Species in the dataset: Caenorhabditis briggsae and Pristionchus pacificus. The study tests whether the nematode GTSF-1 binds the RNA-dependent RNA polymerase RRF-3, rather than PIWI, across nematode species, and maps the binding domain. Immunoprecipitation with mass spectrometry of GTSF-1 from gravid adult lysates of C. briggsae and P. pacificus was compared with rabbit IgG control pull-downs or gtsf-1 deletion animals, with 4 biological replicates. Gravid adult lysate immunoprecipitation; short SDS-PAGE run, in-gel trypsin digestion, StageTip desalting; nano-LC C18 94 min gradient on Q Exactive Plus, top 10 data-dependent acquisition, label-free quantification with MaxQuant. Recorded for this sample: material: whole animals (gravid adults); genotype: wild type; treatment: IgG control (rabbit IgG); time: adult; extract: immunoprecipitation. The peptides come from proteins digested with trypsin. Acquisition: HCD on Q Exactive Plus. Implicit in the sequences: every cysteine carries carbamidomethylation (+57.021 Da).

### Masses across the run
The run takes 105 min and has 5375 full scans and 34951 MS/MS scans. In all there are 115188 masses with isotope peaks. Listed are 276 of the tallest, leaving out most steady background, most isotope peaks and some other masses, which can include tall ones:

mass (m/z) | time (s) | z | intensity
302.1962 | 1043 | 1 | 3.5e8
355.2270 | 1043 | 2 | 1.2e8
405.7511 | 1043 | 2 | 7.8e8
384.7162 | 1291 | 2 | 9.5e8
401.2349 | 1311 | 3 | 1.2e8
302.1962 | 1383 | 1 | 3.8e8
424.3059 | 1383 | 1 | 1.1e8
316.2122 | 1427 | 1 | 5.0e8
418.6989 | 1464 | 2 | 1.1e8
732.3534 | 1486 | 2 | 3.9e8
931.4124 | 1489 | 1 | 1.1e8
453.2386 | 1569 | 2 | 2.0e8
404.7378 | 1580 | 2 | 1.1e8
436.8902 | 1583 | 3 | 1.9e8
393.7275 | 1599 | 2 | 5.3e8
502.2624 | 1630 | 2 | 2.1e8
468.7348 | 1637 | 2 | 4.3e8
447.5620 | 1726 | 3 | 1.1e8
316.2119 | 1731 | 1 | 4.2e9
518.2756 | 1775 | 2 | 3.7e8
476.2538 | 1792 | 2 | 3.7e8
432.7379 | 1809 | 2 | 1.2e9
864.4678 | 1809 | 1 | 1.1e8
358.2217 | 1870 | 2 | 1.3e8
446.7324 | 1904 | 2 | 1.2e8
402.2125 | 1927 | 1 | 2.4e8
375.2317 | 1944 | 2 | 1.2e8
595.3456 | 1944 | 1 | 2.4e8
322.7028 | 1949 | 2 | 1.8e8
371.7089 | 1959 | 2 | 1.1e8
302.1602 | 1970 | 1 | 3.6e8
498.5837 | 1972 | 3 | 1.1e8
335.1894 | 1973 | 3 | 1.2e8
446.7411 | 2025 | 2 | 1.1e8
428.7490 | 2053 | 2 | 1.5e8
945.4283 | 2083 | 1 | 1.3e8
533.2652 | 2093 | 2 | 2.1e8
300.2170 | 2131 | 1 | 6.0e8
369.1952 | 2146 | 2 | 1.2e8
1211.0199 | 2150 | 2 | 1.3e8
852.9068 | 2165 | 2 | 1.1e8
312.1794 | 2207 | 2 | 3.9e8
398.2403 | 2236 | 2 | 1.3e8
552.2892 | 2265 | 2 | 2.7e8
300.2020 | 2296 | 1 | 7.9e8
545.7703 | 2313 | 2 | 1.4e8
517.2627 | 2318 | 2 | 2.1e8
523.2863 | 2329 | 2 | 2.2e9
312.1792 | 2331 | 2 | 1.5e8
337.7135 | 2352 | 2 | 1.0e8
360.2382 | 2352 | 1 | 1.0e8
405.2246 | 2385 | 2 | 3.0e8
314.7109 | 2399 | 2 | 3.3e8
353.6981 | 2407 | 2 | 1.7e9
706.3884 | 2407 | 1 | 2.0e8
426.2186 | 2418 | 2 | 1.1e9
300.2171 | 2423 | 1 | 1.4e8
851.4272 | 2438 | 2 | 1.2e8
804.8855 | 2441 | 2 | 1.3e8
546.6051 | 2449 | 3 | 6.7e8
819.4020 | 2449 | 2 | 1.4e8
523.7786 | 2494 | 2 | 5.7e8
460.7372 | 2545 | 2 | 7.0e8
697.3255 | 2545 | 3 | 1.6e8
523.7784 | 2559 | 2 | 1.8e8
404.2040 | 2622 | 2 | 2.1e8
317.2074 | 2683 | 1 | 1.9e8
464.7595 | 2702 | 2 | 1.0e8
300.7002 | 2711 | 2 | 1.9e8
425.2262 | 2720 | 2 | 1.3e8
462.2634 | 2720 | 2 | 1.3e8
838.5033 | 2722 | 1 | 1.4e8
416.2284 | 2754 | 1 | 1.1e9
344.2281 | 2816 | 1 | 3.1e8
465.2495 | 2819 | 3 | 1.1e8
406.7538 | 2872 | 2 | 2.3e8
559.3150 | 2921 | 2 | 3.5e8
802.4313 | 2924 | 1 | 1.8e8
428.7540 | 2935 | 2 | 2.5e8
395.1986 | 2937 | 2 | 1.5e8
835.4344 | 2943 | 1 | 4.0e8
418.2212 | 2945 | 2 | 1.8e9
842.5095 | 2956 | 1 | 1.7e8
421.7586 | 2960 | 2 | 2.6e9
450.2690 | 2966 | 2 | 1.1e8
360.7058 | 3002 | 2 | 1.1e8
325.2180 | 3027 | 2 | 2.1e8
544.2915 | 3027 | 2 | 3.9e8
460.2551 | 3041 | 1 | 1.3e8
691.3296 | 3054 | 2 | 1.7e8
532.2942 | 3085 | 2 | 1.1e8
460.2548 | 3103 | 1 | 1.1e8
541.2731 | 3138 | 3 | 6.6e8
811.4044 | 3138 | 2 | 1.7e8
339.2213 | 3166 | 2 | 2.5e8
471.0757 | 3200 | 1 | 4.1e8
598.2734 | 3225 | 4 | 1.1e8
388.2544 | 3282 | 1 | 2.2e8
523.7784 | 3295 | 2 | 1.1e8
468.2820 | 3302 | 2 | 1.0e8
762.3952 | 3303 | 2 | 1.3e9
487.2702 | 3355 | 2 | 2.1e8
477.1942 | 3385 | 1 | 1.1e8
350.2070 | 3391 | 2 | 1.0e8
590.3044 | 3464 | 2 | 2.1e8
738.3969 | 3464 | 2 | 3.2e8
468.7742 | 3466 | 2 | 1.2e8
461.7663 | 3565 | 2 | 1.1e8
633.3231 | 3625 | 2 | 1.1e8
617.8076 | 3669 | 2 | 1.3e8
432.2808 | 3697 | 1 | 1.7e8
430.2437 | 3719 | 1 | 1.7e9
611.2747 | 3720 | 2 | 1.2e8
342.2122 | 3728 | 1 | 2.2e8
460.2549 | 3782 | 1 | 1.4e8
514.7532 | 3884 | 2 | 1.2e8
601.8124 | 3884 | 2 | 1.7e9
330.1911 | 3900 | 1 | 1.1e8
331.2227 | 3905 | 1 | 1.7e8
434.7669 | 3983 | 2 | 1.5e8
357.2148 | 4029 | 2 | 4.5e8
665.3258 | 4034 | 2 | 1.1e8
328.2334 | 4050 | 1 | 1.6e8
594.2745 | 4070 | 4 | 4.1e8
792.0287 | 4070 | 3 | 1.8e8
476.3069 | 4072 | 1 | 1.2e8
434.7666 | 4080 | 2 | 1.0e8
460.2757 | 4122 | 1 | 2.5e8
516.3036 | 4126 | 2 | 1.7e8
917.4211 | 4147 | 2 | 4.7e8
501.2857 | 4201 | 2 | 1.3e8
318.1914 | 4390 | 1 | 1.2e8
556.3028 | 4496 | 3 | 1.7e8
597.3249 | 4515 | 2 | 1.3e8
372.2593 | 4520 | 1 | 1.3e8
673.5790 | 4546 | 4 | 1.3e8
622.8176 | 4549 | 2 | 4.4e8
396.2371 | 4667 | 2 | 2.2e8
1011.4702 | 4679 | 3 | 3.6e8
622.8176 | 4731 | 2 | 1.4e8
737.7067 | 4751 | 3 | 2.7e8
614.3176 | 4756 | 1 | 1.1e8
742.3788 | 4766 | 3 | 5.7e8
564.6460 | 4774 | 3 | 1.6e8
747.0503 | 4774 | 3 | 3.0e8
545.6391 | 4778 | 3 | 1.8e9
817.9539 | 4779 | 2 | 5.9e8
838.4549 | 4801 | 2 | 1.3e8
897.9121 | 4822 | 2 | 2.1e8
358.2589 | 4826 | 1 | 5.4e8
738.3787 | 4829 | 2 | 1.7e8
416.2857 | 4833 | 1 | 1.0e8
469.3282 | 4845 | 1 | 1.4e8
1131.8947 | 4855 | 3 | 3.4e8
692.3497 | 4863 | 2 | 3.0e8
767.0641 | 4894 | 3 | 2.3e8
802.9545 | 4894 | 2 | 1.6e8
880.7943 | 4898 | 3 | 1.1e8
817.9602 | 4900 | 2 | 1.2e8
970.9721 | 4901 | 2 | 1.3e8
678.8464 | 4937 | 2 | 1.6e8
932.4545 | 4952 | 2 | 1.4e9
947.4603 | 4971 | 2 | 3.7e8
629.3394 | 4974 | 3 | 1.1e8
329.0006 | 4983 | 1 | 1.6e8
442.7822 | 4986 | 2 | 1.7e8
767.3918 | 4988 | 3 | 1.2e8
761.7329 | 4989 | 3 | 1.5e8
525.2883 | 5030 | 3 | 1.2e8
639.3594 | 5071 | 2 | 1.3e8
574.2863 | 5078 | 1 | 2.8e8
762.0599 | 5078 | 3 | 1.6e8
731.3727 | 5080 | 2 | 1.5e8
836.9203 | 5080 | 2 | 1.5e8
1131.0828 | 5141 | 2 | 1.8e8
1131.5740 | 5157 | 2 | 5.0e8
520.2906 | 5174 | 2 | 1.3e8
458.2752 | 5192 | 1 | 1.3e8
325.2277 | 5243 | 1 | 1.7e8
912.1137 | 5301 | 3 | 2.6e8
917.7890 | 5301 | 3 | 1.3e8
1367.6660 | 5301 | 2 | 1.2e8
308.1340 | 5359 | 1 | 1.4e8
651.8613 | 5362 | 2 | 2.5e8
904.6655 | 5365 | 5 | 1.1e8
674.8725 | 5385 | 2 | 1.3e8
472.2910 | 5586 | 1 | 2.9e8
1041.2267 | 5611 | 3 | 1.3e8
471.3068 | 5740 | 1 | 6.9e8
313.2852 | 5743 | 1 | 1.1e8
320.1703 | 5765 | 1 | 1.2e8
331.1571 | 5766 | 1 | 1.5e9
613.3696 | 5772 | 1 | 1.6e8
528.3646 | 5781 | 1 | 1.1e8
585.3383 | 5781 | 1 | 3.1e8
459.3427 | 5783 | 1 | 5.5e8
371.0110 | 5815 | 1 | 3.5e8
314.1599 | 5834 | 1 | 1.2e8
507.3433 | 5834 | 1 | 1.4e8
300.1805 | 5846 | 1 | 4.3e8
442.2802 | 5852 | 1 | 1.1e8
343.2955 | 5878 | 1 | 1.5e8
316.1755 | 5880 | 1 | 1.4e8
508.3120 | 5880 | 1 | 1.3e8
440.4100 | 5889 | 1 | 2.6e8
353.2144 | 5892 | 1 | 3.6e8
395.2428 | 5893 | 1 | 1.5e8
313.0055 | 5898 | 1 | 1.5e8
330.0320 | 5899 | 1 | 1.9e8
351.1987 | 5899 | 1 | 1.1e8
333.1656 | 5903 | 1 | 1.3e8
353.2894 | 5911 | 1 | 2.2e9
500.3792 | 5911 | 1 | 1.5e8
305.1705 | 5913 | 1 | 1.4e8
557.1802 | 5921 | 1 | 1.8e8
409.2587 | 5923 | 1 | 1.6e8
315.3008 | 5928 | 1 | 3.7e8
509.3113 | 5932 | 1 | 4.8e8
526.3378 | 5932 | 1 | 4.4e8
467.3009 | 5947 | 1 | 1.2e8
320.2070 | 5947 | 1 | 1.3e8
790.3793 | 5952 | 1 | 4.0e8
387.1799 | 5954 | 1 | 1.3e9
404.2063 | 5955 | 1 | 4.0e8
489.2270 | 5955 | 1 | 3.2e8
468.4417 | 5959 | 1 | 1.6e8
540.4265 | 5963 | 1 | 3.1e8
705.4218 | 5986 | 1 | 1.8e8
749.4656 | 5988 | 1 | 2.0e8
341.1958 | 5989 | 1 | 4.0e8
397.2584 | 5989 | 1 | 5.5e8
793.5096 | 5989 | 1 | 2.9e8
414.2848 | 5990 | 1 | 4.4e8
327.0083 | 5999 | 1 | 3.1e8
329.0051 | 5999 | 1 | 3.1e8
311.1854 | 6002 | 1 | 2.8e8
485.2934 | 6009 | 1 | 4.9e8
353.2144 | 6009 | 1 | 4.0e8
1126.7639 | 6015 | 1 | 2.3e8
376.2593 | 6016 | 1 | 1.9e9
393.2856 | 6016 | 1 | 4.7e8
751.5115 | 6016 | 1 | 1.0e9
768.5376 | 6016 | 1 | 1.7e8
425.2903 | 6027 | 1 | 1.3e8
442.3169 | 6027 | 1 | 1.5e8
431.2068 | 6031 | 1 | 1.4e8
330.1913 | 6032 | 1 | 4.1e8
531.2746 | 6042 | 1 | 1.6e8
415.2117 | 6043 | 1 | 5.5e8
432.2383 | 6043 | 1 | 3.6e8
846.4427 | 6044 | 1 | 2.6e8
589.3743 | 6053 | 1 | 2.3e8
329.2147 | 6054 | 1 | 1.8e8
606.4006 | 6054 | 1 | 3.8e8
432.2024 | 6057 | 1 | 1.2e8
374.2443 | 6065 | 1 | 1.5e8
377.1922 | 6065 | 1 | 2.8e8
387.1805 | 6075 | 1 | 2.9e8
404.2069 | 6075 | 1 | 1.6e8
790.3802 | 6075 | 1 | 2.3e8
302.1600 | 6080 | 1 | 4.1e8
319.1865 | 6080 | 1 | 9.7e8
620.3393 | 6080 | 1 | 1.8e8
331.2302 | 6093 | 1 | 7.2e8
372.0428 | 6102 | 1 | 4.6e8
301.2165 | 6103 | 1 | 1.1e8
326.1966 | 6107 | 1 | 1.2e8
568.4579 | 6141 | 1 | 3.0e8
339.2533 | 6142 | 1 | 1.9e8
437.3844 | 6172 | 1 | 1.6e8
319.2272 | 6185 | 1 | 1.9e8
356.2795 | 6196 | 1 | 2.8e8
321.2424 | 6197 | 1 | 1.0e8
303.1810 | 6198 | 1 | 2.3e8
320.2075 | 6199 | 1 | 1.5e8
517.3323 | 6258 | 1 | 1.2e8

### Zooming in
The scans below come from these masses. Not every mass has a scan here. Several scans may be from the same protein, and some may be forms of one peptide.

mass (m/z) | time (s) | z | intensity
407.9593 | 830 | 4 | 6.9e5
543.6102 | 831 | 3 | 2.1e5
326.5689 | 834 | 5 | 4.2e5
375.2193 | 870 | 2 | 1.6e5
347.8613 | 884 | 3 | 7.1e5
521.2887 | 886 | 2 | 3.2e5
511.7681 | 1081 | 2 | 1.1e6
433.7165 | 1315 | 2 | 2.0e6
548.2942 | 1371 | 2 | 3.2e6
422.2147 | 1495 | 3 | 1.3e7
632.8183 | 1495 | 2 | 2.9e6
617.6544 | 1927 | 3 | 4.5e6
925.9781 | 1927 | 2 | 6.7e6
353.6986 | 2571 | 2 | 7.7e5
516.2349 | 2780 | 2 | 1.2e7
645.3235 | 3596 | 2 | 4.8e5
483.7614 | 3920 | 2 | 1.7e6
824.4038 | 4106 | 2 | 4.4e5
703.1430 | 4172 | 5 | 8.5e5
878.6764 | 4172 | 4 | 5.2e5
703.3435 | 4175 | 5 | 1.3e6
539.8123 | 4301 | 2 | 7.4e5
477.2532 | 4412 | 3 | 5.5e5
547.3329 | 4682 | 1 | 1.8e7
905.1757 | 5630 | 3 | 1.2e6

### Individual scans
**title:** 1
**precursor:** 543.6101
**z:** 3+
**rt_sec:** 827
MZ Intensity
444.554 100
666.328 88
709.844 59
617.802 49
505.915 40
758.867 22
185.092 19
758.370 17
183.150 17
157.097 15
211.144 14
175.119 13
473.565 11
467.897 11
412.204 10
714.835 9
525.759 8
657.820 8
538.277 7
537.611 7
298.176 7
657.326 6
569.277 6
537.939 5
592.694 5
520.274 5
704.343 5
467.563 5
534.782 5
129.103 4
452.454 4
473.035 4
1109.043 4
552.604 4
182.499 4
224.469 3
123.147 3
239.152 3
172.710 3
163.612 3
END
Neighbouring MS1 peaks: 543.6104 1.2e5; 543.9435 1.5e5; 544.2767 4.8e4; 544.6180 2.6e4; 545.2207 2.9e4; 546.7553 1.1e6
First choice: LPSPPSHQQHHAHR
Reliability: 99%
From: Uncharacterized protein (WBGene00112493, A0A2A6CCT5, Pristionchus pacificus)
Peaks accounted for: [(157.097, "internal-PS-CO"), (175.119, "y1"), (183.150, "a2"), (185.092, "internal-PS"), (211.144, "b2"), (298.176, "b3"), (444.554, "y11^3"), (473.565, "y12^3"), (505.915, "y13^3"), (520.274, "y4"), (525.759, "y8^2"), (537.611, "precursor-H2O^3"), (537.939, "precursor-NH3^3"), (538.277, "precursor-NH3^3 M+1"), (569.277, "y9^2"), (617.802, "y10^2"), (657.820, "y11-NH3^2"), (666.328, "y11^2"), (709.844, "y12^2"), (758.370, "y13^2"), (758.867, "y13^2 M+1")]

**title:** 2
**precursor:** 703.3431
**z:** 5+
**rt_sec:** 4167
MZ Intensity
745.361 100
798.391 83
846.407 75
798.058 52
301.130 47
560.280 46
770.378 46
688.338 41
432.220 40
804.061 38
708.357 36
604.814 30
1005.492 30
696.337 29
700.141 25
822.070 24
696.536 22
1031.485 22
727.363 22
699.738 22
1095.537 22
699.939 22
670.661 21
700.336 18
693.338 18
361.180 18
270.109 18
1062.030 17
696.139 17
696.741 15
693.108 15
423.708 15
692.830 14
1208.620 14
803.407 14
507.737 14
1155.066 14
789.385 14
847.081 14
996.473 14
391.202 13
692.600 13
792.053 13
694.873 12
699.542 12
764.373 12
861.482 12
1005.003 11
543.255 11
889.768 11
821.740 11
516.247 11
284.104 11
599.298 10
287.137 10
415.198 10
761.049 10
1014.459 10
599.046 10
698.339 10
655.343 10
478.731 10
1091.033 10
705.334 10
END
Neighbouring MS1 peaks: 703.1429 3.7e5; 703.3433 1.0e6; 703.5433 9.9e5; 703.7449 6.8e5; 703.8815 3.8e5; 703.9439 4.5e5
First choice: YHTYDLAAHGGVRPPCTLIGETAGQTGQQAEGR picked at isotope +1
Reliability: 90%
From: Uncharacterized protein (WBGene00112493, A0A2A6CCT5, Pristionchus pacificus)
Peaks accounted for: [(287.137, "internal-GQT"), (301.130, "b2"), (361.180, "y3"), (415.198, "y4-NH3"), (423.708, "y8^2"), (432.220, "y4"), (478.731, "y9-H2O^2"), (507.737, "y10-NH3^2"), (516.247, "y10^2"), (543.255, "y5-NH3"), (560.280, "y5"), (670.661, "b18^3"), (688.338, "y6"), (699.542, "precursor-H2O^5"), (699.738, "precursor-NH3^5"), (699.939, "precursor-NH3^5 M+1"), (700.141, "precursor-NH3^5 M+2"), (700.336, "precursor-NH3^5 M+3"), (708.357, "b19^3"), (727.363, "b20^3"), (745.361, "y7"), (770.378, "b21^3"), (804.061, "b22^3"), (846.407, "y8"), (1005.492, "b18^2"), (1014.459, "y10-NH3"), (1031.485, "y10"), (1062.030, "b19^2"), (1155.066, "b21^2")]

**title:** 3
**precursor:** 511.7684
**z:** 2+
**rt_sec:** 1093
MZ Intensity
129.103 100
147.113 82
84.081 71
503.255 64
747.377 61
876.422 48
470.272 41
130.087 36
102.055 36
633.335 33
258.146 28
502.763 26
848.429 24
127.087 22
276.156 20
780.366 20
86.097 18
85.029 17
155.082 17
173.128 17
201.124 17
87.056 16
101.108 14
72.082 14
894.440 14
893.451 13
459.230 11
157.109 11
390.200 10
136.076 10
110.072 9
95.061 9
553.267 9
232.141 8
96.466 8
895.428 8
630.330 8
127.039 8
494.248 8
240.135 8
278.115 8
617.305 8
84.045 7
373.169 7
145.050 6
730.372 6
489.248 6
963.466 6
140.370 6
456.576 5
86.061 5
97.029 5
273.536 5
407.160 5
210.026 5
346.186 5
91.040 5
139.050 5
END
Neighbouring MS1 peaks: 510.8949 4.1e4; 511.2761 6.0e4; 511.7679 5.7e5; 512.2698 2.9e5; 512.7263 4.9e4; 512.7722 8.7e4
First choice: RLAEYNEK
Reliability: 75%
From: Uncharacterized protein (WBGene00112493, A0A2A6CCT5, Pristionchus pacificus), if the peptide is right
Peaks accounted for: [(84.045, "Imm-E-H2O"), (84.081, "Imm-K-NH3"), (86.097, "Imm-L/I"), (87.056, "Imm-N"), (101.108, "Imm-K"), (102.055, "Imm-E"), (129.103, "y1-H2O"), (130.087, "y1-NH3"), (136.076, "Imm-Y"), (147.113, "y1"), (258.146, "y2-H2O"), (276.156, "y2"), (278.115, "internal-YN"), (373.169, "y3-NH3"), (390.200, "y3"), (470.272, "b4"), (502.763, "precursor-H2O^2"), (503.255, "precursor-NH3^2"), (553.267, "y4"), (633.335, "b5"), (747.377, "b6"), (848.429, "a7"), (876.422, "b7")]

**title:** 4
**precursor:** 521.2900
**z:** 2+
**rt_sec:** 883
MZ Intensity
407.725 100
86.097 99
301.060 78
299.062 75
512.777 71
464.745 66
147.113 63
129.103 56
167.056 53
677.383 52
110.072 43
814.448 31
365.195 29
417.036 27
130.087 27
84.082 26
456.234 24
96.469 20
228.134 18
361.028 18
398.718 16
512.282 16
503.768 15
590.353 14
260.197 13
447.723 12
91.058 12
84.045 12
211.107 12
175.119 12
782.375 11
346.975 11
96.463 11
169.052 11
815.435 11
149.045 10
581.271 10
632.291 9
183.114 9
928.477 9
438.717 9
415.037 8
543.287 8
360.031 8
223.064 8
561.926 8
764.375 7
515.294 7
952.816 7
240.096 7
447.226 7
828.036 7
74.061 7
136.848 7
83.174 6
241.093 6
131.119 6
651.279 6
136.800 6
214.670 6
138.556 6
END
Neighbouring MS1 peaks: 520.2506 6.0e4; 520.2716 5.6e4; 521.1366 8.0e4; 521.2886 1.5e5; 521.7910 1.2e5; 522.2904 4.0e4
First choice: INHSTQTLK
Reliability: 99%
From: Rpt-5 (WBGene00272042, A0A2A6BMM5, Pristionchus pacificus)
Peaks accounted for: [(74.061, "Imm-T"), (84.045, "Imm-Q-NH3"), (84.082, "Imm-K-NH3"), (86.097, "Imm-L/I"), (110.072, "Imm-H"), (129.103, "y1-H2O"), (130.087, "y1-NH3"), (147.113, "y1"), (211.107, "b2-NH3"), (228.134, "b2"), (260.197, "y2"), (365.195, "b3"), (398.718, "y7-H2O^2"), (407.725, "y7^2"), (456.234, "y8-NH3^2"), (464.745, "y8^2"), (512.282, "precursor-H2O^2"), (512.777, "precursor-NH3^2"), (590.353, "y5"), (677.383, "y6"), (764.375, "b7-H2O"), (782.375, "b7"), (814.448, "y7"), (928.477, "y8")]

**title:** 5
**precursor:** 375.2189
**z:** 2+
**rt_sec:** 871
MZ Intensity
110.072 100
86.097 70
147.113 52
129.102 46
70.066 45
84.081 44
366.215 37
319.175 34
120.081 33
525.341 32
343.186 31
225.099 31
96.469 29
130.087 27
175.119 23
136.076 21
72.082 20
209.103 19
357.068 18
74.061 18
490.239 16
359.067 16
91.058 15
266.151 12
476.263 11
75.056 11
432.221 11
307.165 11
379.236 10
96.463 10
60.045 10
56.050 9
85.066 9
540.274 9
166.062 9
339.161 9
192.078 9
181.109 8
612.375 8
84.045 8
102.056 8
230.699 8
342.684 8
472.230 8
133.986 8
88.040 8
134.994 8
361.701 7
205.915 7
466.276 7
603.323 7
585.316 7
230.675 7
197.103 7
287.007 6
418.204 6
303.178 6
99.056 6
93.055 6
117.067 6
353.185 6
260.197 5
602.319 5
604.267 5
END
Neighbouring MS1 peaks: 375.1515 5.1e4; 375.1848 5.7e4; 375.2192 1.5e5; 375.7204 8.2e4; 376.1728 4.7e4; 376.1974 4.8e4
First choice: HSPPAIK
Reliability: 90%
From: VWA domain-containing protein (WBGene00108246, A0A2A6D181, Pristionchus pacificus)
Peaks accounted for: [(60.045, "Imm-S"), (70.066, "Imm-P"), (84.081, "Imm-K-NH3"), (86.097, "Imm-L/I"), (110.072, "Imm-H"), (129.102, "y1-H2O"), (130.087, "y1-NH3"), (147.113, "y1"), (197.103, "a2"), (225.099, "b2"), (260.197, "y2"), (266.151, "internal-PPA"), (353.185, "internal-SPPA"), (366.215, "precursor-H2O^2"), (379.236, "internal-PPAI"), (472.230, "b5-H2O"), (490.239, "b5"), (525.341, "y5"), (585.316, "b6-H2O"), (603.323, "b6"), (612.375, "y6")]

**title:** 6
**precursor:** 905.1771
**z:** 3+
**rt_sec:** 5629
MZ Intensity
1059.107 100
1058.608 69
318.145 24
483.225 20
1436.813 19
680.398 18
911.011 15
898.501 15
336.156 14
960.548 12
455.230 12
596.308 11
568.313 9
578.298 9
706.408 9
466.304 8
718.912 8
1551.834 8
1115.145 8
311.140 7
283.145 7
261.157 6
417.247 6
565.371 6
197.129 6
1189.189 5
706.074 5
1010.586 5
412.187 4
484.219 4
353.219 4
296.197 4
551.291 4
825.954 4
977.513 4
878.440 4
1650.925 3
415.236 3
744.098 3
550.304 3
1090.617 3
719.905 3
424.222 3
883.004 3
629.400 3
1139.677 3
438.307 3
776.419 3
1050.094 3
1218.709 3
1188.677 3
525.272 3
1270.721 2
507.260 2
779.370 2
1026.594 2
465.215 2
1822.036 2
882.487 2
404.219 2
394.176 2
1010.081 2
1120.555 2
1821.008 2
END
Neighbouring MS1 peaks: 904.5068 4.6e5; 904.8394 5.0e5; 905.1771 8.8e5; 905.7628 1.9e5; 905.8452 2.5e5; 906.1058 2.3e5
First choice: ATYFLPVVGLVDPAELKPGDLVGVNK picked at isotope +2
Reliability: 99%
From: Rpt-5 (WBGene00272042, A0A2A6BMM5, Pristionchus pacificus)
Peaks accounted for: [(197.129, "internal-PV"), (261.157, "y2"), (283.145, "internal-YF-CO"), (296.197, "internal-PVV"), (311.140, "internal-YF"), (318.145, "b3-H2O"), (336.156, "b3"), (353.219, "internal-PVVG"), (394.176, "internal-TYF-H2O"), (412.187, "internal-TYF"), (417.247, "y4"), (424.222, "internal-YFL"), (455.230, "a4"), (465.215, "b4-H2O"), (466.304, "internal-PVVGL"), (483.225, "b4"), (525.272, "internal-TYFL"), (565.371, "internal-PVVGLV"), (568.313, "a5"), (578.298, "b5-H2O"), (596.308, "b5"), (629.400, "y6"), (718.912, "y14^2"), (776.419, "y15^2"), (825.954, "y16^2"), (882.487, "y17^2"), (898.501, "y9"), (911.011, "y18^2"), (960.548, "y19^2"), (1010.081, "y20^2"), (1010.586, "y20^2 M+1"), (1026.594, "y10"), (1050.094, "y21-NH3^2"), (1058.608, "y21^2"), (1059.107, "y21^2 M+1"), (1115.145, "y22^2"), (1139.677, "y11"), (1188.677, "y23^2"), (1436.813, "y14"), (1551.834, "y15"), (1650.925, "y16"), (1821.008, "y18")]

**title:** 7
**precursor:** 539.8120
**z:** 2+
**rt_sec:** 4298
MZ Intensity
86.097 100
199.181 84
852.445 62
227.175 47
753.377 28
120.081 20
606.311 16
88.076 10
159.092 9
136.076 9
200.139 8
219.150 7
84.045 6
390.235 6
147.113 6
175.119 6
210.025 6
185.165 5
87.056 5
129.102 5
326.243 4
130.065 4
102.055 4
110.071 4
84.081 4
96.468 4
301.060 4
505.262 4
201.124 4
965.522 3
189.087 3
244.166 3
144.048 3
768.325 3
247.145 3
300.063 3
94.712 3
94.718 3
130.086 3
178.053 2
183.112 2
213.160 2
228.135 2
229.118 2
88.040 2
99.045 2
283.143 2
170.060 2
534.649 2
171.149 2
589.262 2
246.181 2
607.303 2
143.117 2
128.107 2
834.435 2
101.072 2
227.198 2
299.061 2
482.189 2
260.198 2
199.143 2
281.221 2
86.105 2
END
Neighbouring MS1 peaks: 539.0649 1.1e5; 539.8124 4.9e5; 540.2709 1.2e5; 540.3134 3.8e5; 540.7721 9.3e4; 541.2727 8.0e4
First choice: LIVFTDGSVK
Reliability: 99%
From: VWA domain-containing protein (WBGene00108246, A0A2A6D181, Pristionchus pacificus)
Peaks accounted for: [(84.081, "Imm-K-NH3"), (86.097, "Imm-L/I"), (88.040, "Imm-D"), (120.081, "Imm-F"), (129.102, "y1-H2O"), (130.086, "y1-NH3"), (147.113, "y1"), (185.165, "internal-IV-CO"), (199.181, "a2"), (213.160, "internal-IV"), (219.150, "internal-VF-CO"), (227.175, "b2"), (246.181, "y2"), (247.145, "internal-VF"), (326.243, "b3"), (390.235, "y4"), (505.262, "y5"), (606.311, "y6"), (753.377, "y7"), (834.435, "y8-H2O"), (852.445, "y8"), (965.522, "y9")]

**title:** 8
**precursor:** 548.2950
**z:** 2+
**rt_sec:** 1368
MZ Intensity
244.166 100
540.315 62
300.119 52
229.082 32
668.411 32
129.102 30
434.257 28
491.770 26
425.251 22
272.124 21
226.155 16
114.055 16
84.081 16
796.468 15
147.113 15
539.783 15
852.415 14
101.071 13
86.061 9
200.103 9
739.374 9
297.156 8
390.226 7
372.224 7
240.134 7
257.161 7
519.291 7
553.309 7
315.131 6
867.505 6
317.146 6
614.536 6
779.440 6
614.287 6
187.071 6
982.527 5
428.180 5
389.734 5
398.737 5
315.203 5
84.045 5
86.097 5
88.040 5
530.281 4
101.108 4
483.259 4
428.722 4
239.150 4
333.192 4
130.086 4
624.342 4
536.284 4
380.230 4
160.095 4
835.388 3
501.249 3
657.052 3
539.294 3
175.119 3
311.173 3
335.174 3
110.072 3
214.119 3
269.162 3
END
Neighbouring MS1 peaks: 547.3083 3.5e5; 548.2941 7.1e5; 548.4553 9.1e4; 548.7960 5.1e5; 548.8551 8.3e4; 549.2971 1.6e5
First choice: (ac)-ADAQKPAGAPK
Reliability: 99%
From: Rpt-5 (WBGene00272042, A0A2A6BMM5, Pristionchus pacificus)
Peaks accounted for: [(84.045, "Imm-Q-NH3"), (84.081, "Imm-K-NH3"), (86.061, "a1"), (88.040, "Imm-D"), (101.071, "Imm-Q"), (101.108, "Imm-K"), (114.055, "b1"), (129.102, "y1-H2O"), (130.086, "y1-NH3"), (147.113, "y1"), (187.071, "internal-DA"), (200.103, "internal-AQ"), (226.155, "y2-H2O"), (229.082, "b2"), (244.166, "y2"), (257.161, "internal-QK"), (272.124, "a3"), (297.156, "internal-PAGA"), (300.119, "b3"), (315.131, "internal-DAQ"), (315.203, "y3"), (372.224, "y4"), (390.226, "y8-NH3^2"), (398.737, "y8^2"), (425.251, "internal-AQKP"), (428.180, "b4"), (434.257, "y9^2"), (483.259, "y10-NH3^2"), (491.770, "y10^2"), (539.294, "precursor-H2O^2"), (539.783, "precursor-NH3^2"), (540.315, "y6"), (668.411, "y7"), (779.440, "y8-NH3"), (796.468, "y8"), (835.388, "b9-NH3"), (852.415, "b9"), (867.505, "y9"), (982.527, "y10")]

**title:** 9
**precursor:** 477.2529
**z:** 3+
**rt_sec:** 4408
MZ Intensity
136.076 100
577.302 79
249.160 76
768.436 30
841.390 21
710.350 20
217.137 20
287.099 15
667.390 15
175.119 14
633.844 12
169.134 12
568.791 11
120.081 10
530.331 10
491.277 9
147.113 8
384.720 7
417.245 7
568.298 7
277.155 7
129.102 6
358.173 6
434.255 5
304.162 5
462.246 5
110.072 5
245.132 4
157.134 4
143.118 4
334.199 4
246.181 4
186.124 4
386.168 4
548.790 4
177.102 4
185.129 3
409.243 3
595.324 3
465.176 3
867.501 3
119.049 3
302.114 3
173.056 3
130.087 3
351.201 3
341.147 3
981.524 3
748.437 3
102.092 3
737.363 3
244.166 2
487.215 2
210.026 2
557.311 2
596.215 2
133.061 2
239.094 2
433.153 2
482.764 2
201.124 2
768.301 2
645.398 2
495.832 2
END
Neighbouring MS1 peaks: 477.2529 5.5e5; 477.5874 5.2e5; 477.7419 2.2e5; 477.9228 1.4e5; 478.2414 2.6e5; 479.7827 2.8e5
First choice: YIGDNVTHLIER
Reliability: 99%
From: 60S ribosome subunit biogenesis protein NIP7 homolog (WBGene00099280, A0A2A6BV92, Pristionchus pacificus)
Peaks accounted for: [(110.072, "Imm-H"), (136.076, "Imm-Y"), (173.056, "internal-GD"), (175.119, "y1"), (201.124, "internal-VT"), (249.160, "a2"), (277.155, "b2"), (287.099, "internal-GDN"), (304.162, "y2"), (334.199, "y5^2"), (384.720, "y6^2"), (386.168, "internal-GDNV"), (417.245, "y3"), (434.255, "y7^2"), (482.764, "y8-NH3^2"), (491.277, "y8^2"), (530.331, "y4"), (548.790, "y9^2"), (568.298, "y10-H2O^2"), (568.791, "y10-NH3^2"), (577.302, "y10^2"), (633.844, "y11^2"), (667.390, "y5"), (768.436, "y6"), (867.501, "y7")]

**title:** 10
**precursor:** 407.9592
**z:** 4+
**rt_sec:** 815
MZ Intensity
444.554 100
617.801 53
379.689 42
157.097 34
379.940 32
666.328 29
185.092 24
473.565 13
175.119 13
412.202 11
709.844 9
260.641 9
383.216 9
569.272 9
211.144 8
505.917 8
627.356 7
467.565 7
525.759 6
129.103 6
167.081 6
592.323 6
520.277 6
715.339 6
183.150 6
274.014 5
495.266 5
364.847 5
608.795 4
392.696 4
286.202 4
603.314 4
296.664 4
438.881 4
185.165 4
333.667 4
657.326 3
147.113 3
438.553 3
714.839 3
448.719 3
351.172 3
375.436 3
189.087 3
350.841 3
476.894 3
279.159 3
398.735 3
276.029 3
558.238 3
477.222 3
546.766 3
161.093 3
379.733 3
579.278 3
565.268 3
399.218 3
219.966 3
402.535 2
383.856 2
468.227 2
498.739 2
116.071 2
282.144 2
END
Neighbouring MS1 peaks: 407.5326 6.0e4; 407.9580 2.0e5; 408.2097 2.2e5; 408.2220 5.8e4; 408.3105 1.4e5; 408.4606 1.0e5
The same neutral mass as scan 1, in a different charge state and at about the same time. Shared peaks include scan 1's y8^2, y9^2, y10^2, y11^2, y11^3, y12^2, y12^3 and y13^3.
First choice: LPSPPSHQQHHAHR
Reliability: 99%
From: Uncharacterized protein (WBGene00112493, A0A2A6CCT5, Pristionchus pacificus)
Peaks accounted for: [(157.097, "internal-PS-CO"), (167.081, "internal-PS-H2O"), (175.119, "y1"), (183.150, "a2"), (185.092, "internal-PS"), (211.144, "b2"), (260.641, "y4^2"), (282.144, "internal-PSP"), (333.667, "y11^4"), (350.841, "y8^3"), (379.689, "y13^4"), (379.940, "y13^4 M+1"), (383.216, "y3"), (412.202, "y10^3"), (444.554, "y11^3"), (448.719, "y7-NH3^2"), (473.565, "y12^3"), (505.917, "y13^3"), (520.277, "y4"), (525.759, "y8^2"), (546.766, "b10-NH3^2"), (569.272, "y9^2"), (608.795, "y10-H2O^2"), (617.801, "y10^2"), (666.328, "y11^2"), (709.844, "y12^2")]

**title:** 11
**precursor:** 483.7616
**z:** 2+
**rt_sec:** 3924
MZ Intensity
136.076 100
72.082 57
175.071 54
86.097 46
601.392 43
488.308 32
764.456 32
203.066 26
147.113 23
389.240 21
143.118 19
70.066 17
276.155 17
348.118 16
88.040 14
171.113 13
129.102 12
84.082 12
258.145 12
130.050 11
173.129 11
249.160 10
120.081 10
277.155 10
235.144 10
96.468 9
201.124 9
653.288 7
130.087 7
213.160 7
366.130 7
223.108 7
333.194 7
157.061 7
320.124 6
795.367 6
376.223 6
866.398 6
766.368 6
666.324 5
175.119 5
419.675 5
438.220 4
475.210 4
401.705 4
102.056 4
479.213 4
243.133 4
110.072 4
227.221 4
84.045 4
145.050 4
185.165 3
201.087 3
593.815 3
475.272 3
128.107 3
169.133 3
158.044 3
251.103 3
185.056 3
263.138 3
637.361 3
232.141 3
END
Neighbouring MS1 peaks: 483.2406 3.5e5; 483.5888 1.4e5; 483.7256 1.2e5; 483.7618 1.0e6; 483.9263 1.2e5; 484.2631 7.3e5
First choice: DSYLVLEK
Reliability: 99%
From: Rpt-5 (WBGene00272042, A0A2A6BMM5, Pristionchus pacificus)
Peaks accounted for: [(72.082, "Imm-V"), (84.045, "Imm-E-H2O"), (84.082, "Imm-K-NH3"), (86.097, "Imm-L/I"), (88.040, "a1"), (102.056, "Imm-E"), (129.102, "y1-H2O"), (130.087, "y1-NH3"), (136.076, "Imm-Y"), (147.113, "y1"), (175.071, "a2"), (185.056, "b2-H2O"), (185.165, "internal-LV-CO"), (203.066, "b2"), (213.160, "internal-LV"), (223.108, "internal-SY-CO"), (243.133, "internal-LE"), (249.160, "internal-YL-CO"), (251.103, "internal-SY"), (258.145, "y2-H2O"), (276.155, "y2"), (277.155, "internal-YL"), (348.118, "b3-H2O"), (366.130, "b3"), (376.223, "internal-YLV"), (389.240, "y3"), (479.213, "b4"), (488.308, "y4"), (601.392, "y5"), (764.456, "y6")]

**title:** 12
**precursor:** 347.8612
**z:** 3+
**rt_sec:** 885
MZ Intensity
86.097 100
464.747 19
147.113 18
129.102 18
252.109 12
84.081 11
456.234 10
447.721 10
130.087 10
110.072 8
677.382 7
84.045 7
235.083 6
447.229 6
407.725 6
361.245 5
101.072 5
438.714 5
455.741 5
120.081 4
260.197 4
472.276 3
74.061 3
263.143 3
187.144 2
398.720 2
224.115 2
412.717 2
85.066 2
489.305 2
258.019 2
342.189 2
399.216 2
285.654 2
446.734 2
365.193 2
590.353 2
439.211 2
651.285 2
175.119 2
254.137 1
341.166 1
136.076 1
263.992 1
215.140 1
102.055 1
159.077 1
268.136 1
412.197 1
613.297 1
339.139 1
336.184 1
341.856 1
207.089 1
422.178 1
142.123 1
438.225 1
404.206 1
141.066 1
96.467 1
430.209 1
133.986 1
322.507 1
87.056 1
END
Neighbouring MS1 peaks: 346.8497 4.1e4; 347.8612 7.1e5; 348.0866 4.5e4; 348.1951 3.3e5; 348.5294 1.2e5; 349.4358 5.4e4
The same neutral mass as scan 4, at another charge and at about the same time. Shared peaks include that scan's b3, y1, y2, y5, y6, y7^2 and y8^2.
First choice: INHSTQTLK
Reliability: 99%
From: Rpt-5 (WBGene00272042, A0A2A6BMM5, Pristionchus pacificus)
Peaks accounted for: [(74.061, "y1^2"), (84.045, "Imm-Q-NH3"), (84.081, "Imm-K-NH3"), (86.097, "Imm-L/I"), (87.056, "Imm-N"), (101.072, "Imm-Q"), (110.072, "Imm-H"), (129.102, "y1-H2O"), (130.087, "y1-NH3"), (147.113, "y1"), (187.144, "internal-TL-CO"), (215.140, "internal-TL"), (224.115, "internal-NH-CO"), (252.109, "internal-NH"), (260.197, "y2"), (268.136, "b5-H2O^2"), (339.139, "internal-NHS"), (341.166, "b6^2"), (341.856, "precursor-H2O^3"), (342.189, "precursor-NH3^3"), (361.245, "y3"), (365.193, "b3"), (398.720, "y7-H2O^2"), (399.216, "y7-NH3^2"), (407.725, "y7^2"), (455.741, "y8-H2O^2"), (456.234, "y8-NH3^2"), (464.747, "y8^2"), (472.276, "y4-NH3"), (489.305, "y4"), (590.353, "y5"), (677.382, "y6")]

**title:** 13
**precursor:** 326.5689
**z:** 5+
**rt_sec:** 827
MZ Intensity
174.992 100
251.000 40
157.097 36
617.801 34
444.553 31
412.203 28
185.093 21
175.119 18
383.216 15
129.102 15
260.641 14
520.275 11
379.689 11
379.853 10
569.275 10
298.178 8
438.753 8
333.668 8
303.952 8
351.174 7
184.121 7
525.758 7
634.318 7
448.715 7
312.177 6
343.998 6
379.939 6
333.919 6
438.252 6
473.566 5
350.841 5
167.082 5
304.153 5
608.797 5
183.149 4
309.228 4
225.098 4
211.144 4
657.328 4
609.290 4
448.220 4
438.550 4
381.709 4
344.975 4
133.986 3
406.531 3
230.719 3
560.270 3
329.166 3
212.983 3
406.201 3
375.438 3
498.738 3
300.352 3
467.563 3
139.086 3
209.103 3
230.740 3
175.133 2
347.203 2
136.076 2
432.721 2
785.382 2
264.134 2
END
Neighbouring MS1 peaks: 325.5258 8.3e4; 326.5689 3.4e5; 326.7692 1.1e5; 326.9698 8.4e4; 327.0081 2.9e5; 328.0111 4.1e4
Same neutral mass as scan 1, at another charge and at about the same time. Shared peaks include scan 1's b3, y1, y4, y8^2, y9^2, y10^2, y11^3 and y12^3.
First choice: LPSPPSHQQHHAHR
Reliability: 99%
From: Uncharacterized protein (WBGene00112493, A0A2A6CCT5, Pristionchus pacificus)
Peaks accounted for: [(175.119, "y1"), (183.149, "a2"), (211.144, "b2"), (260.641, "y4^2"), (298.178, "b3"), (303.952, "y13^5"), (304.153, "y13^5 M+1"), (312.177, "y2"), (329.166, "y5^2"), (350.841, "y8^3"), (379.853, "y9^3"), (383.216, "y3"), (412.203, "y10^3"), (444.553, "y11^3"), (448.715, "y7-NH3^2"), (473.566, "y12^3"), (520.275, "y4"), (525.758, "y8^2"), (560.270, "y9-H2O^2"), (569.275, "y9^2"), (608.797, "y10-H2O^2"), (609.290, "y10-NH3^2"), (617.801, "y10^2"), (657.328, "y5")]

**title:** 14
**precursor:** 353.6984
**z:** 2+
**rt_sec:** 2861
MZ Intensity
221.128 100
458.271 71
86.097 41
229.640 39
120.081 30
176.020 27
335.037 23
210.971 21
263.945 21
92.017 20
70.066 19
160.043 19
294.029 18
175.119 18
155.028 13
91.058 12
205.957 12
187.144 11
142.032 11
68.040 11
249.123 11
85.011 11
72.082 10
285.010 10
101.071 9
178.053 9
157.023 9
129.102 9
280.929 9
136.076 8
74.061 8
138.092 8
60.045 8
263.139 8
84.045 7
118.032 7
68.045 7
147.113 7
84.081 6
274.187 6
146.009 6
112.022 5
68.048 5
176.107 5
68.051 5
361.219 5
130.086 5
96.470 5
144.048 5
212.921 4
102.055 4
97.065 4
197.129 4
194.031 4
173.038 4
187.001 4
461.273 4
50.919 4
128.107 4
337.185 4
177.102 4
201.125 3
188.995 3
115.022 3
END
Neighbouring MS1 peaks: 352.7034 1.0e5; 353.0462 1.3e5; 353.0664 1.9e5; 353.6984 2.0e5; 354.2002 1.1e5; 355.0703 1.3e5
First choice: no reliable match

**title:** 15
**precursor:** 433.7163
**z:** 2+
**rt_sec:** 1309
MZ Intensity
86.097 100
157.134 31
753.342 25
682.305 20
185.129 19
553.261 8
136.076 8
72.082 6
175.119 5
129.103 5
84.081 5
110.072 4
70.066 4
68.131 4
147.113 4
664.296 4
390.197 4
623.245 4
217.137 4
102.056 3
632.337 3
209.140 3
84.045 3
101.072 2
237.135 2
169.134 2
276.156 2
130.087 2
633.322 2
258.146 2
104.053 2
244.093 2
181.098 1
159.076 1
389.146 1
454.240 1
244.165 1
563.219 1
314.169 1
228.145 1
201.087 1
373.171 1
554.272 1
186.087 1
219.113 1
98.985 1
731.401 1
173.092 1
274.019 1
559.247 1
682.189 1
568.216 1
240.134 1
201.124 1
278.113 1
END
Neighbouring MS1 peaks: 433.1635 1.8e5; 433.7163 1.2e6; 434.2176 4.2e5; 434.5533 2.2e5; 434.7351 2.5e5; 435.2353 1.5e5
First choice: LAEYNEK
Reliability: 99%
From: Uncharacterized protein (WBGene00112493, A0A2A6CCT5, Pristionchus pacificus)
Peaks accounted for: [(84.045, "Imm-E-H2O"), (84.081, "Imm-K-NH3"), (86.097, "Imm-L/I"), (102.056, "Imm-E"), (129.103, "y1-H2O"), (130.087, "y1-NH3"), (136.076, "Imm-Y"), (147.113, "y1"), (157.134, "a2"), (173.092, "internal-AE-CO"), (185.129, "b2"), (201.087, "internal-AE"), (244.093, "internal-NE"), (258.146, "y2-H2O"), (276.156, "y2"), (278.113, "internal-YN"), (314.169, "b3"), (373.171, "y3-NH3"), (390.197, "y3"), (553.261, "y4"), (664.296, "y5-H2O"), (682.305, "y5"), (753.342, "y6")]

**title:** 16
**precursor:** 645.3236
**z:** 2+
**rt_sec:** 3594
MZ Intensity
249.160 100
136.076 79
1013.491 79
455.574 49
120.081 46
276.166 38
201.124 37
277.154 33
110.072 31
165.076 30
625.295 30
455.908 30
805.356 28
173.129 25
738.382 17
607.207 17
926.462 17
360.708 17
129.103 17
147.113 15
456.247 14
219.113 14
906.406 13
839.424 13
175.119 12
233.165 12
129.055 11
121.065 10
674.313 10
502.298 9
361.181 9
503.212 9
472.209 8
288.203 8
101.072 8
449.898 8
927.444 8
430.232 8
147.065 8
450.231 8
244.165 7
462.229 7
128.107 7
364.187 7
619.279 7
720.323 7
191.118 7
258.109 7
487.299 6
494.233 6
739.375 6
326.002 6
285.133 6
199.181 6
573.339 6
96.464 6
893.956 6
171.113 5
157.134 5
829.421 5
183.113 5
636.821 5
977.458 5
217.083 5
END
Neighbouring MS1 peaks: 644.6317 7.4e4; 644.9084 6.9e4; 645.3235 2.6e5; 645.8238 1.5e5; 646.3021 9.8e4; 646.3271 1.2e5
First choice: YLSSTLYADTR
Reliability: 99%
From: Cysteine synthase (WBGene00118172, A0A2A6BFN0, Pristionchus pacificus)
Peaks accounted for: [(136.076, "Imm-Y"), (173.129, "internal-LS-CO"), (175.119, "y1"), (183.113, "internal-LS-H2O"), (201.124, "internal-LS"), (217.083, "internal-DT"), (249.160, "a2"), (276.166, "y2"), (277.154, "b2"), (361.181, "y6-NH3^2"), (364.187, "b3"), (462.229, "y4"), (625.295, "y5"), (738.382, "y6"), (839.424, "y7"), (926.462, "y8"), (1013.491, "y9")]

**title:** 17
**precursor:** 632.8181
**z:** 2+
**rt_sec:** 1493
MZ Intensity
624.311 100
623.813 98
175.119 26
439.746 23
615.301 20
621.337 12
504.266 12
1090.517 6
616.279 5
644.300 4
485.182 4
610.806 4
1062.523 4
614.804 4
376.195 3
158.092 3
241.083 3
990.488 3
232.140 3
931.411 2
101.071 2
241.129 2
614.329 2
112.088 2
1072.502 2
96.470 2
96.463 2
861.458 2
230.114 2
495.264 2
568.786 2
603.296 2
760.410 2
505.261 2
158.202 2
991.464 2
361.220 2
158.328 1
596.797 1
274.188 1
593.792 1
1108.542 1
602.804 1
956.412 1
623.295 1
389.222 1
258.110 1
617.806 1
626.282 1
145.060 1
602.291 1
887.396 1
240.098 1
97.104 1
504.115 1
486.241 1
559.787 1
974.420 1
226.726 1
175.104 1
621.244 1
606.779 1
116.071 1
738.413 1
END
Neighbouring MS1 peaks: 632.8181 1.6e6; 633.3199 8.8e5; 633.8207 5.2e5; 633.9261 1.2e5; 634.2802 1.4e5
First choice: QEETRPYSVR
Reliability: 99%
From: Uncharacterized protein (WBGene00112493, A0A2A6CCT5, Pristionchus pacificus)
Peaks accounted for: [(101.071, "a1"), (112.088, "Imm-R-NH3"), (158.092, "y1-NH3"), (175.119, "y1"), (230.114, "a2"), (240.098, "b2-H2O"), (241.083, "b2-NH3"), (258.110, "b2"), (274.188, "y2"), (361.220, "y3"), (389.222, "y6^2"), (439.746, "y7^2"), (495.264, "y8-H2O^2"), (504.266, "y8^2"), (559.787, "y9-H2O^2"), (568.786, "y9^2"), (621.337, "y5"), (623.813, "precursor-H2O^2"), (624.311, "precursor-NH3^2"), (644.300, "b5"), (760.410, "y6-NH3"), (861.458, "y7-NH3"), (887.396, "b7-NH3"), (974.420, "b8-NH3"), (1062.523, "a9"), (1072.502, "b9-H2O"), (1090.517, "b9")]

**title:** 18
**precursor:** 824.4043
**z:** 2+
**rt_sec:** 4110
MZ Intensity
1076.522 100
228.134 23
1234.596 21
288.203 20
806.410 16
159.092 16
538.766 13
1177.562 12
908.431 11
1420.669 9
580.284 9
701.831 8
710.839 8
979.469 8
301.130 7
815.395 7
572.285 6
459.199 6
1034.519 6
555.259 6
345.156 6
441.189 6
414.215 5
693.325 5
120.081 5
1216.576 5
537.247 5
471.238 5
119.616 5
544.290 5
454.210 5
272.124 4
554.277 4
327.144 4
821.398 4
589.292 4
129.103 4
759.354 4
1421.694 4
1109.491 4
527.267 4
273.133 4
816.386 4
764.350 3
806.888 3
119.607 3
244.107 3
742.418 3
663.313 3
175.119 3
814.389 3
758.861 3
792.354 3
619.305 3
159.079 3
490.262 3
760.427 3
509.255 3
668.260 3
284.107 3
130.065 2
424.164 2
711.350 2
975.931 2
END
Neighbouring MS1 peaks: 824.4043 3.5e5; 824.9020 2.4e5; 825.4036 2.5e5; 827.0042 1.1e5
First choice: INWGTPASTTESDIR
Reliability: 99%
From: VWA domain-containing protein (WBGene00108246, A0A2A6D181, Pristionchus pacificus)
Peaks accounted for: [(159.092, "Imm-W"), (175.119, "y1"), (228.134, "b2"), (244.107, "internal-WG"), (273.133, "internal-NW-CO"), (288.203, "y2"), (301.130, "internal-NW"), (327.144, "internal-WGT-H2O"), (345.156, "internal-WGT"), (414.215, "b3"), (454.210, "b4-NH3"), (459.199, "internal-NWGT"), (471.238, "b4"), (490.262, "y4"), (538.766, "y10^2"), (544.290, "a5"), (554.277, "b5-H2O"), (555.259, "b5-NH3"), (572.285, "b5"), (580.284, "y11-H2O^2"), (589.292, "y11^2"), (619.305, "y5"), (701.831, "y13-H2O^2"), (710.839, "y13^2"), (758.861, "y14-H2O^2"), (759.354, "y14-NH3^2"), (815.395, "precursor-H2O^2"), (821.398, "y7"), (908.431, "y8"), (979.469, "y9"), (1076.522, "y10"), (1177.562, "y11"), (1216.576, "y12-H2O"), (1234.596, "y12"), (1420.669, "y13")]

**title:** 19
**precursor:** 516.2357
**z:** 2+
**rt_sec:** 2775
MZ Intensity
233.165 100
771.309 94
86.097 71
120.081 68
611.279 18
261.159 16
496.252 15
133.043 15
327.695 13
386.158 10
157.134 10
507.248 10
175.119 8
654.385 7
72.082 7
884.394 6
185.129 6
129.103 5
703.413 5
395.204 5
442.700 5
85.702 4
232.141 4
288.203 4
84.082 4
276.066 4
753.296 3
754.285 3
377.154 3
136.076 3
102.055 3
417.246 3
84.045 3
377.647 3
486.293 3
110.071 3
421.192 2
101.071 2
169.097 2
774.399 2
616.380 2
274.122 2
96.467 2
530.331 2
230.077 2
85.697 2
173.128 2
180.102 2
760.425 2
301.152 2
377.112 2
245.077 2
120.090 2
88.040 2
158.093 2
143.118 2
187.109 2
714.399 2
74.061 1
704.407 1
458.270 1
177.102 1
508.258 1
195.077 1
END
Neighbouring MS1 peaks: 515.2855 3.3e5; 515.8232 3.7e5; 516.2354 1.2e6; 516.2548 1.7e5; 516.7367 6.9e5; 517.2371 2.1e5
First choice: FICDTYGR
Reliability: 99%
From: Uncharacterized protein (WBGene00112493, A0A2A6CCT5, Pristionchus pacificus)
Peaks accounted for: [(74.061, "Imm-T"), (86.097, "Imm-L/I"), (88.040, "Imm-D"), (120.081, "Imm-F"), (133.043, "Imm-C(cam)"), (136.076, "Imm-Y"), (158.093, "y1-NH3"), (175.119, "y1"), (232.141, "y2"), (233.165, "a2"), (261.159, "b2"), (274.122, "internal-IC"), (276.066, "internal-CD"), (377.112, "internal-CDT"), (377.154, "y6-H2O^2"), (377.647, "y6-NH3^2"), (386.158, "y6^2"), (395.204, "y3"), (421.192, "b3"), (442.700, "y7^2"), (496.252, "y4"), (611.279, "y5"), (753.296, "y6-H2O"), (754.285, "y6-NH3"), (771.309, "y6"), (884.394, "y7")]

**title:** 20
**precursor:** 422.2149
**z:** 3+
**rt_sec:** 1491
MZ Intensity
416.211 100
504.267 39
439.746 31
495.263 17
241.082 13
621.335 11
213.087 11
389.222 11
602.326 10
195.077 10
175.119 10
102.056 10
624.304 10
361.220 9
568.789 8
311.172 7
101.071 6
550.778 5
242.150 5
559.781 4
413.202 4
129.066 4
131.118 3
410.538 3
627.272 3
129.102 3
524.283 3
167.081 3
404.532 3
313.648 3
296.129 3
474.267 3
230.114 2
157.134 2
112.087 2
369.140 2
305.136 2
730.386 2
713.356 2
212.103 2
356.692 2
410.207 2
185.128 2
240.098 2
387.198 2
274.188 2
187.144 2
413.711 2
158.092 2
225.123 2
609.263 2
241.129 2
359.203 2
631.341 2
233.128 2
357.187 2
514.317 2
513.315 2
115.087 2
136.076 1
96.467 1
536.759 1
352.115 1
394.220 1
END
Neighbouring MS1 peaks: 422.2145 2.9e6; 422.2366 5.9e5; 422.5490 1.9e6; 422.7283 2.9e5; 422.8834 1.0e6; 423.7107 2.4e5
The same neutral mass as scan 17, at another charge and at about the same time. The peaks in common include scan 17's y1, y2, y3, y5, y6^2, y7^2, y8^2 and y9^2.
First choice: QEETRPYSVR
Reliability: 99%
From: Uncharacterized protein (WBGene00112493, A0A2A6CCT5, Pristionchus pacificus)
Peaks accounted for: [(101.071, "a1"), (102.056, "Imm-E"), (112.087, "Imm-R-NH3"), (136.076, "Imm-Y"), (158.092, "y1-NH3"), (175.119, "y1"), (230.114, "a2"), (240.098, "b2-H2O"), (241.082, "b2-NH3"), (274.188, "y2"), (311.172, "y5^2"), (313.648, "b5-H2O^2"), (361.220, "y3"), (369.140, "b3-H2O"), (387.198, "internal-ETR"), (389.222, "y6^2"), (416.211, "precursor-H2O^3"), (439.746, "y7^2"), (495.263, "y8-H2O^2"), (504.267, "y8^2"), (524.283, "y4"), (536.759, "b9-H2O^2"), (559.781, "y9-H2O^2"), (568.789, "y9^2"), (621.335, "y5"), (627.272, "b5-NH3")]

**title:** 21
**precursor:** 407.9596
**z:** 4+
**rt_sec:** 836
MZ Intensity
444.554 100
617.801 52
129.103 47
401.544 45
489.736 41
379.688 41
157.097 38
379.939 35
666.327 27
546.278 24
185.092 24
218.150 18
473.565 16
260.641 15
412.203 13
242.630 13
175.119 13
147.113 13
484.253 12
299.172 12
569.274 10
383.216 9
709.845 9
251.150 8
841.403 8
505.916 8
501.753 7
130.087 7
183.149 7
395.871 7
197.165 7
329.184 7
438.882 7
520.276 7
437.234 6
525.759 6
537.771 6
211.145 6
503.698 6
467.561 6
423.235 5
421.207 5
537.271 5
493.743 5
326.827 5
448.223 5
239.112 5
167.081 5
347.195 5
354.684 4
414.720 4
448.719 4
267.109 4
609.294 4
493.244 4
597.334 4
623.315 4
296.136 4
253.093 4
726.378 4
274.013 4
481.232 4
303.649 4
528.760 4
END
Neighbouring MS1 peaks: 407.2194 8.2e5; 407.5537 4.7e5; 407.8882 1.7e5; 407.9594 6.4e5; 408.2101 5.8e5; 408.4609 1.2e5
The same neutral mass as scan 1, in a different charge state and at about the same time. The peaks in common include that scan's y8^2, y9^2, y10^2, y11^2, y11^3, y12^2, y12^3 and y13^3.
First choice: LPSPPSHQQHHAHR
Reliability: 99%
From: Uncharacterized protein (WBGene00112493, A0A2A6CCT5, Pristionchus pacificus)
Peaks accounted for: [(175.119, "y1"), (183.149, "a2"), (211.145, "b2"), (260.641, "y4^2"), (379.688, "y13^4"), (379.939, "y13^4 M+1"), (383.216, "y3"), (412.203, "y10^3"), (444.554, "y11^3"), (448.719, "y7-NH3^2"), (473.565, "y12^3"), (505.916, "y13^3"), (520.276, "y4"), (525.759, "y8^2"), (546.278, "b10-H2O^2"), (569.274, "y9^2"), (609.294, "y10-NH3^2"), (617.801, "y10^2"), (666.327, "y11^2"), (709.845, "y12^2")]

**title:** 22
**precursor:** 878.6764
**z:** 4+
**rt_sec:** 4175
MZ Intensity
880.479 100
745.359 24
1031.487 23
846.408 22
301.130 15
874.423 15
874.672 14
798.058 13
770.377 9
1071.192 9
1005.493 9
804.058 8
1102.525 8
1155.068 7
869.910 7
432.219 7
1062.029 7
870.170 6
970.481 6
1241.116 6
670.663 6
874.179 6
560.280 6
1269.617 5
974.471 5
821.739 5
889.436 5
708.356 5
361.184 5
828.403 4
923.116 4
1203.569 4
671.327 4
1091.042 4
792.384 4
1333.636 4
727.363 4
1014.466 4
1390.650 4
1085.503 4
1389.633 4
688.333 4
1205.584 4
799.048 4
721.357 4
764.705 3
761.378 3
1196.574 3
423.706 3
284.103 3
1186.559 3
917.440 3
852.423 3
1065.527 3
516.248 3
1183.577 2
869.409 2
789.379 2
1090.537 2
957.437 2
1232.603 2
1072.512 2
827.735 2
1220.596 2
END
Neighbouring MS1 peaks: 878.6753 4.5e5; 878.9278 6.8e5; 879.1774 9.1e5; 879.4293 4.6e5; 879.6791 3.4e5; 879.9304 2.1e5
First choice: YHTYDLAAHGGVRPPCTLIGETAGQTGQQAEGR
Reliability: 99%
From: Uncharacterized protein (WBGene00112493, A0A2A6CCT5, Pristionchus pacificus)
Peaks accounted for: [(301.130, "b2"), (361.184, "y3"), (423.706, "y8^2"), (432.219, "y4"), (516.248, "y10^2"), (560.280, "y5"), (670.663, "b18^3"), (688.333, "y6"), (708.356, "b19^3"), (721.357, "b13^2"), (727.363, "b20^3"), (745.359, "y7"), (770.377, "b21^3"), (804.058, "b22^3"), (827.735, "b23^3"), (828.403, "y8-H2O"), (846.408, "y8"), (874.179, "precursor-H2O^4"), (874.423, "precursor-NH3^4"), (874.672, "precursor-NH3^4 M+1"), (889.436, "b25^3"), (923.116, "b26^3"), (957.437, "y9-NH3"), (974.471, "y9"), (1005.493, "b18^2"), (1014.466, "y10-NH3"), (1031.487, "y10"), (1062.029, "b19^2"), (1071.192, "y31^3"), (1085.503, "y11-NH3"), (1090.537, "b20^2"), (1091.042, "b20^2 M+1"), (1102.525, "y11"), (1155.068, "b21^2"), (1183.577, "y23-NH3^2"), (1186.559, "y12-NH3"), (1196.574, "b22-H2O^2"), (1203.569, "y12"), (1205.584, "b22^2"), (1220.596, "y24^2"), (1232.603, "b23-NH3^2"), (1241.116, "b23^2"), (1269.617, "b24^2"), (1333.636, "b25^2"), (1389.633, "y14")]

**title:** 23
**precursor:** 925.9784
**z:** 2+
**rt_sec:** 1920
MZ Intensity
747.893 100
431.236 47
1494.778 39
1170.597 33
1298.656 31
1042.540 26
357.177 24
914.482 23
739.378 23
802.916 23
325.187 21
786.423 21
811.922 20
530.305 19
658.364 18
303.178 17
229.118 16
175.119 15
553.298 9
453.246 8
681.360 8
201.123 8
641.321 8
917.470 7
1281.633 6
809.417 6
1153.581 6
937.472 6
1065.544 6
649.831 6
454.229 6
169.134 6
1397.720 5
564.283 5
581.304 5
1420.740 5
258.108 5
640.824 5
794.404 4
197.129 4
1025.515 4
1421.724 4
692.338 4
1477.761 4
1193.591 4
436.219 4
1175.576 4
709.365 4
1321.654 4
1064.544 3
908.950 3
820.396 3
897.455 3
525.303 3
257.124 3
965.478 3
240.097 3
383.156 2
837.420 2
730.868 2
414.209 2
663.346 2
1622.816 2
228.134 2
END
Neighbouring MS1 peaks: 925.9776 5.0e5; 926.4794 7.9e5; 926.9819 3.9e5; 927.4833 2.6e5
First choice: VEQPVQQQQQQVQQR
Reliability: 99%
From: Uncharacterized protein (WBGene00112493, A0A2A6CCT5, Pristionchus pacificus)
Peaks accounted for: [(169.134, "internal-PV-CO"), (175.119, "y1"), (197.129, "internal-PV"), (201.123, "a2"), (228.134, "internal-VQ"), (229.118, "b2"), (240.097, "internal-EQ-H2O"), (257.124, "internal-QQ"), (258.108, "internal-EQ"), (303.178, "y2"), (325.187, "internal-QPV"), (357.177, "b3"), (414.209, "y3-NH3"), (431.236, "y3"), (436.219, "b4-H2O"), (453.246, "internal-QPVQ"), (454.229, "b4"), (525.303, "a5"), (530.305, "y4"), (553.298, "b5"), (581.304, "internal-PVQQQ"), (641.321, "y10-NH3^2"), (649.831, "y10^2"), (658.364, "y5"), (663.346, "b6-H2O"), (681.360, "b6"), (709.365, "internal-PVQQQQ"), (739.378, "y12-NH3^2"), (747.893, "y12^2"), (786.423, "y6"), (809.417, "b7"), (811.922, "y13^2"), (897.455, "y7-NH3"), (914.482, "y7"), (917.470, "precursor-NH3^2"), (937.472, "b8"), (1025.515, "y8-NH3"), (1042.540, "y8"), (1153.581, "y9-NH3"), (1170.597, "y9"), (1175.576, "b10-H2O"), (1193.591, "b10"), (1281.633, "y10-NH3"), (1298.656, "y10"), (1321.654, "b11"), (1397.720, "y11"), (1477.761, "y12-NH3"), (1494.778, "y12")]

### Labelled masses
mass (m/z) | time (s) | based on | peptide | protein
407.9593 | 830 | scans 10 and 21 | LPSPPSHQQHHAHR | Uncharacterized protein (A0A2A6CCT5)
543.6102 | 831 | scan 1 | LPSPPSHQQHHAHR | Uncharacterized protein (A0A2A6CCT5)
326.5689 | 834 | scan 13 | LPSPPSHQQHHAHR | Uncharacterized protein (A0A2A6CCT5)
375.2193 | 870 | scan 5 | HSPPAIK | VWA domain-containing protein (A0A2A6D181)
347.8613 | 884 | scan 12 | INHSTQTLK | Rpt-5 (A0A2A6BMM5)
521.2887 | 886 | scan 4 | INHSTQTLK | Rpt-5 (A0A2A6BMM5)
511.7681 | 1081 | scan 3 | RLAEYNEK (uncertain) | Uncharacterized protein (A0A2A6CCT5), if the peptide is right
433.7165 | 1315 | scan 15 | LAEYNEK | Uncharacterized protein (A0A2A6CCT5)
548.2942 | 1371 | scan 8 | (ac)-ADAQKPAGAPK | Rpt-5 (A0A2A6BMM5)
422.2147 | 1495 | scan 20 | QEETRPYSVR | Uncharacterized protein (A0A2A6CCT5)
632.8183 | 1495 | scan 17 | QEETRPYSVR | Uncharacterized protein (A0A2A6CCT5)
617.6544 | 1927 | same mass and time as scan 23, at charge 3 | VEQPVQQQQQQVQQR | Uncharacterized protein (A0A2A6CCT5)
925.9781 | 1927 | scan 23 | VEQPVQQQQQQVQQR | Uncharacterized protein (A0A2A6CCT5)
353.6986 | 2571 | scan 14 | no label | -
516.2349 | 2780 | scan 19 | FICDTYGR | Uncharacterized protein (A0A2A6CCT5)
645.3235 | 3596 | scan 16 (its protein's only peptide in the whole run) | YLSSTLYADTR | Cysteine synthase (A0A2A6BFN0) (rests on one peptide)
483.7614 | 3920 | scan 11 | DSYLVLEK | Rpt-5 (A0A2A6BMM5)
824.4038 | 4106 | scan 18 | INWGTPASTTESDIR | VWA domain-containing protein (A0A2A6D181)
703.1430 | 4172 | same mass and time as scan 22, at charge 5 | YHTYDLAAHGGVRPPCTLIGETAGQTGQQAEGR | Uncharacterized protein (A0A2A6CCT5)
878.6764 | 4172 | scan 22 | YHTYDLAAHGGVRPPCTLIGETAGQTGQQAEGR | Uncharacterized protein (A0A2A6CCT5)
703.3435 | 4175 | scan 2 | YHTYDLAAHGGVRPPCTLIGETAGQTGQQAEGR picked at isotope +1 | Uncharacterized protein (A0A2A6CCT5)
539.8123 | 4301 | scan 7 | LIVFTDGSVK | VWA domain-containing protein (A0A2A6D181)
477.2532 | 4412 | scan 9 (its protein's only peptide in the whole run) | YIGDNVTHLIER | 60S ribosome subunit biogenesis protein NIP7 homolog (A0A2A6BV92) (rests on one peptide)
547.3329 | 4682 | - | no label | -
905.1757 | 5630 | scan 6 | ATYFLPVVGLVDPAELKPGDLVGVNK picked at isotope +2 | Rpt-5 (A0A2A6BMM5)

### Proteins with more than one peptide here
- Scans 1, 2, 10, 13, 15, 17, 19, 20, 21, 22 and 23: 6 peptides of Uncharacterized protein (WBGene00112493, A0A2A6CCT5, Pristionchus pacificus). These scans cover residues 329-342, 369-375, 401-408 and 421-478 of its 494 residues. Scan 3 may belong here too.
- Scans 4, 6, 8, 11 and 12: 4 peptides of Rpt-5 (WBGene00272042, A0A2A6BMM5, Pristionchus pacificus). These scans cover residues 2-12, 60-68 and 126-159 of its 435 residues.
- Scans 5, 7 and 18: 3 peptides of VWA domain-containing protein (WBGene00108246, A0A2A6D181, Pristionchus pacificus). These scans cover residues 273-287 and 326-342 of its 405 residues.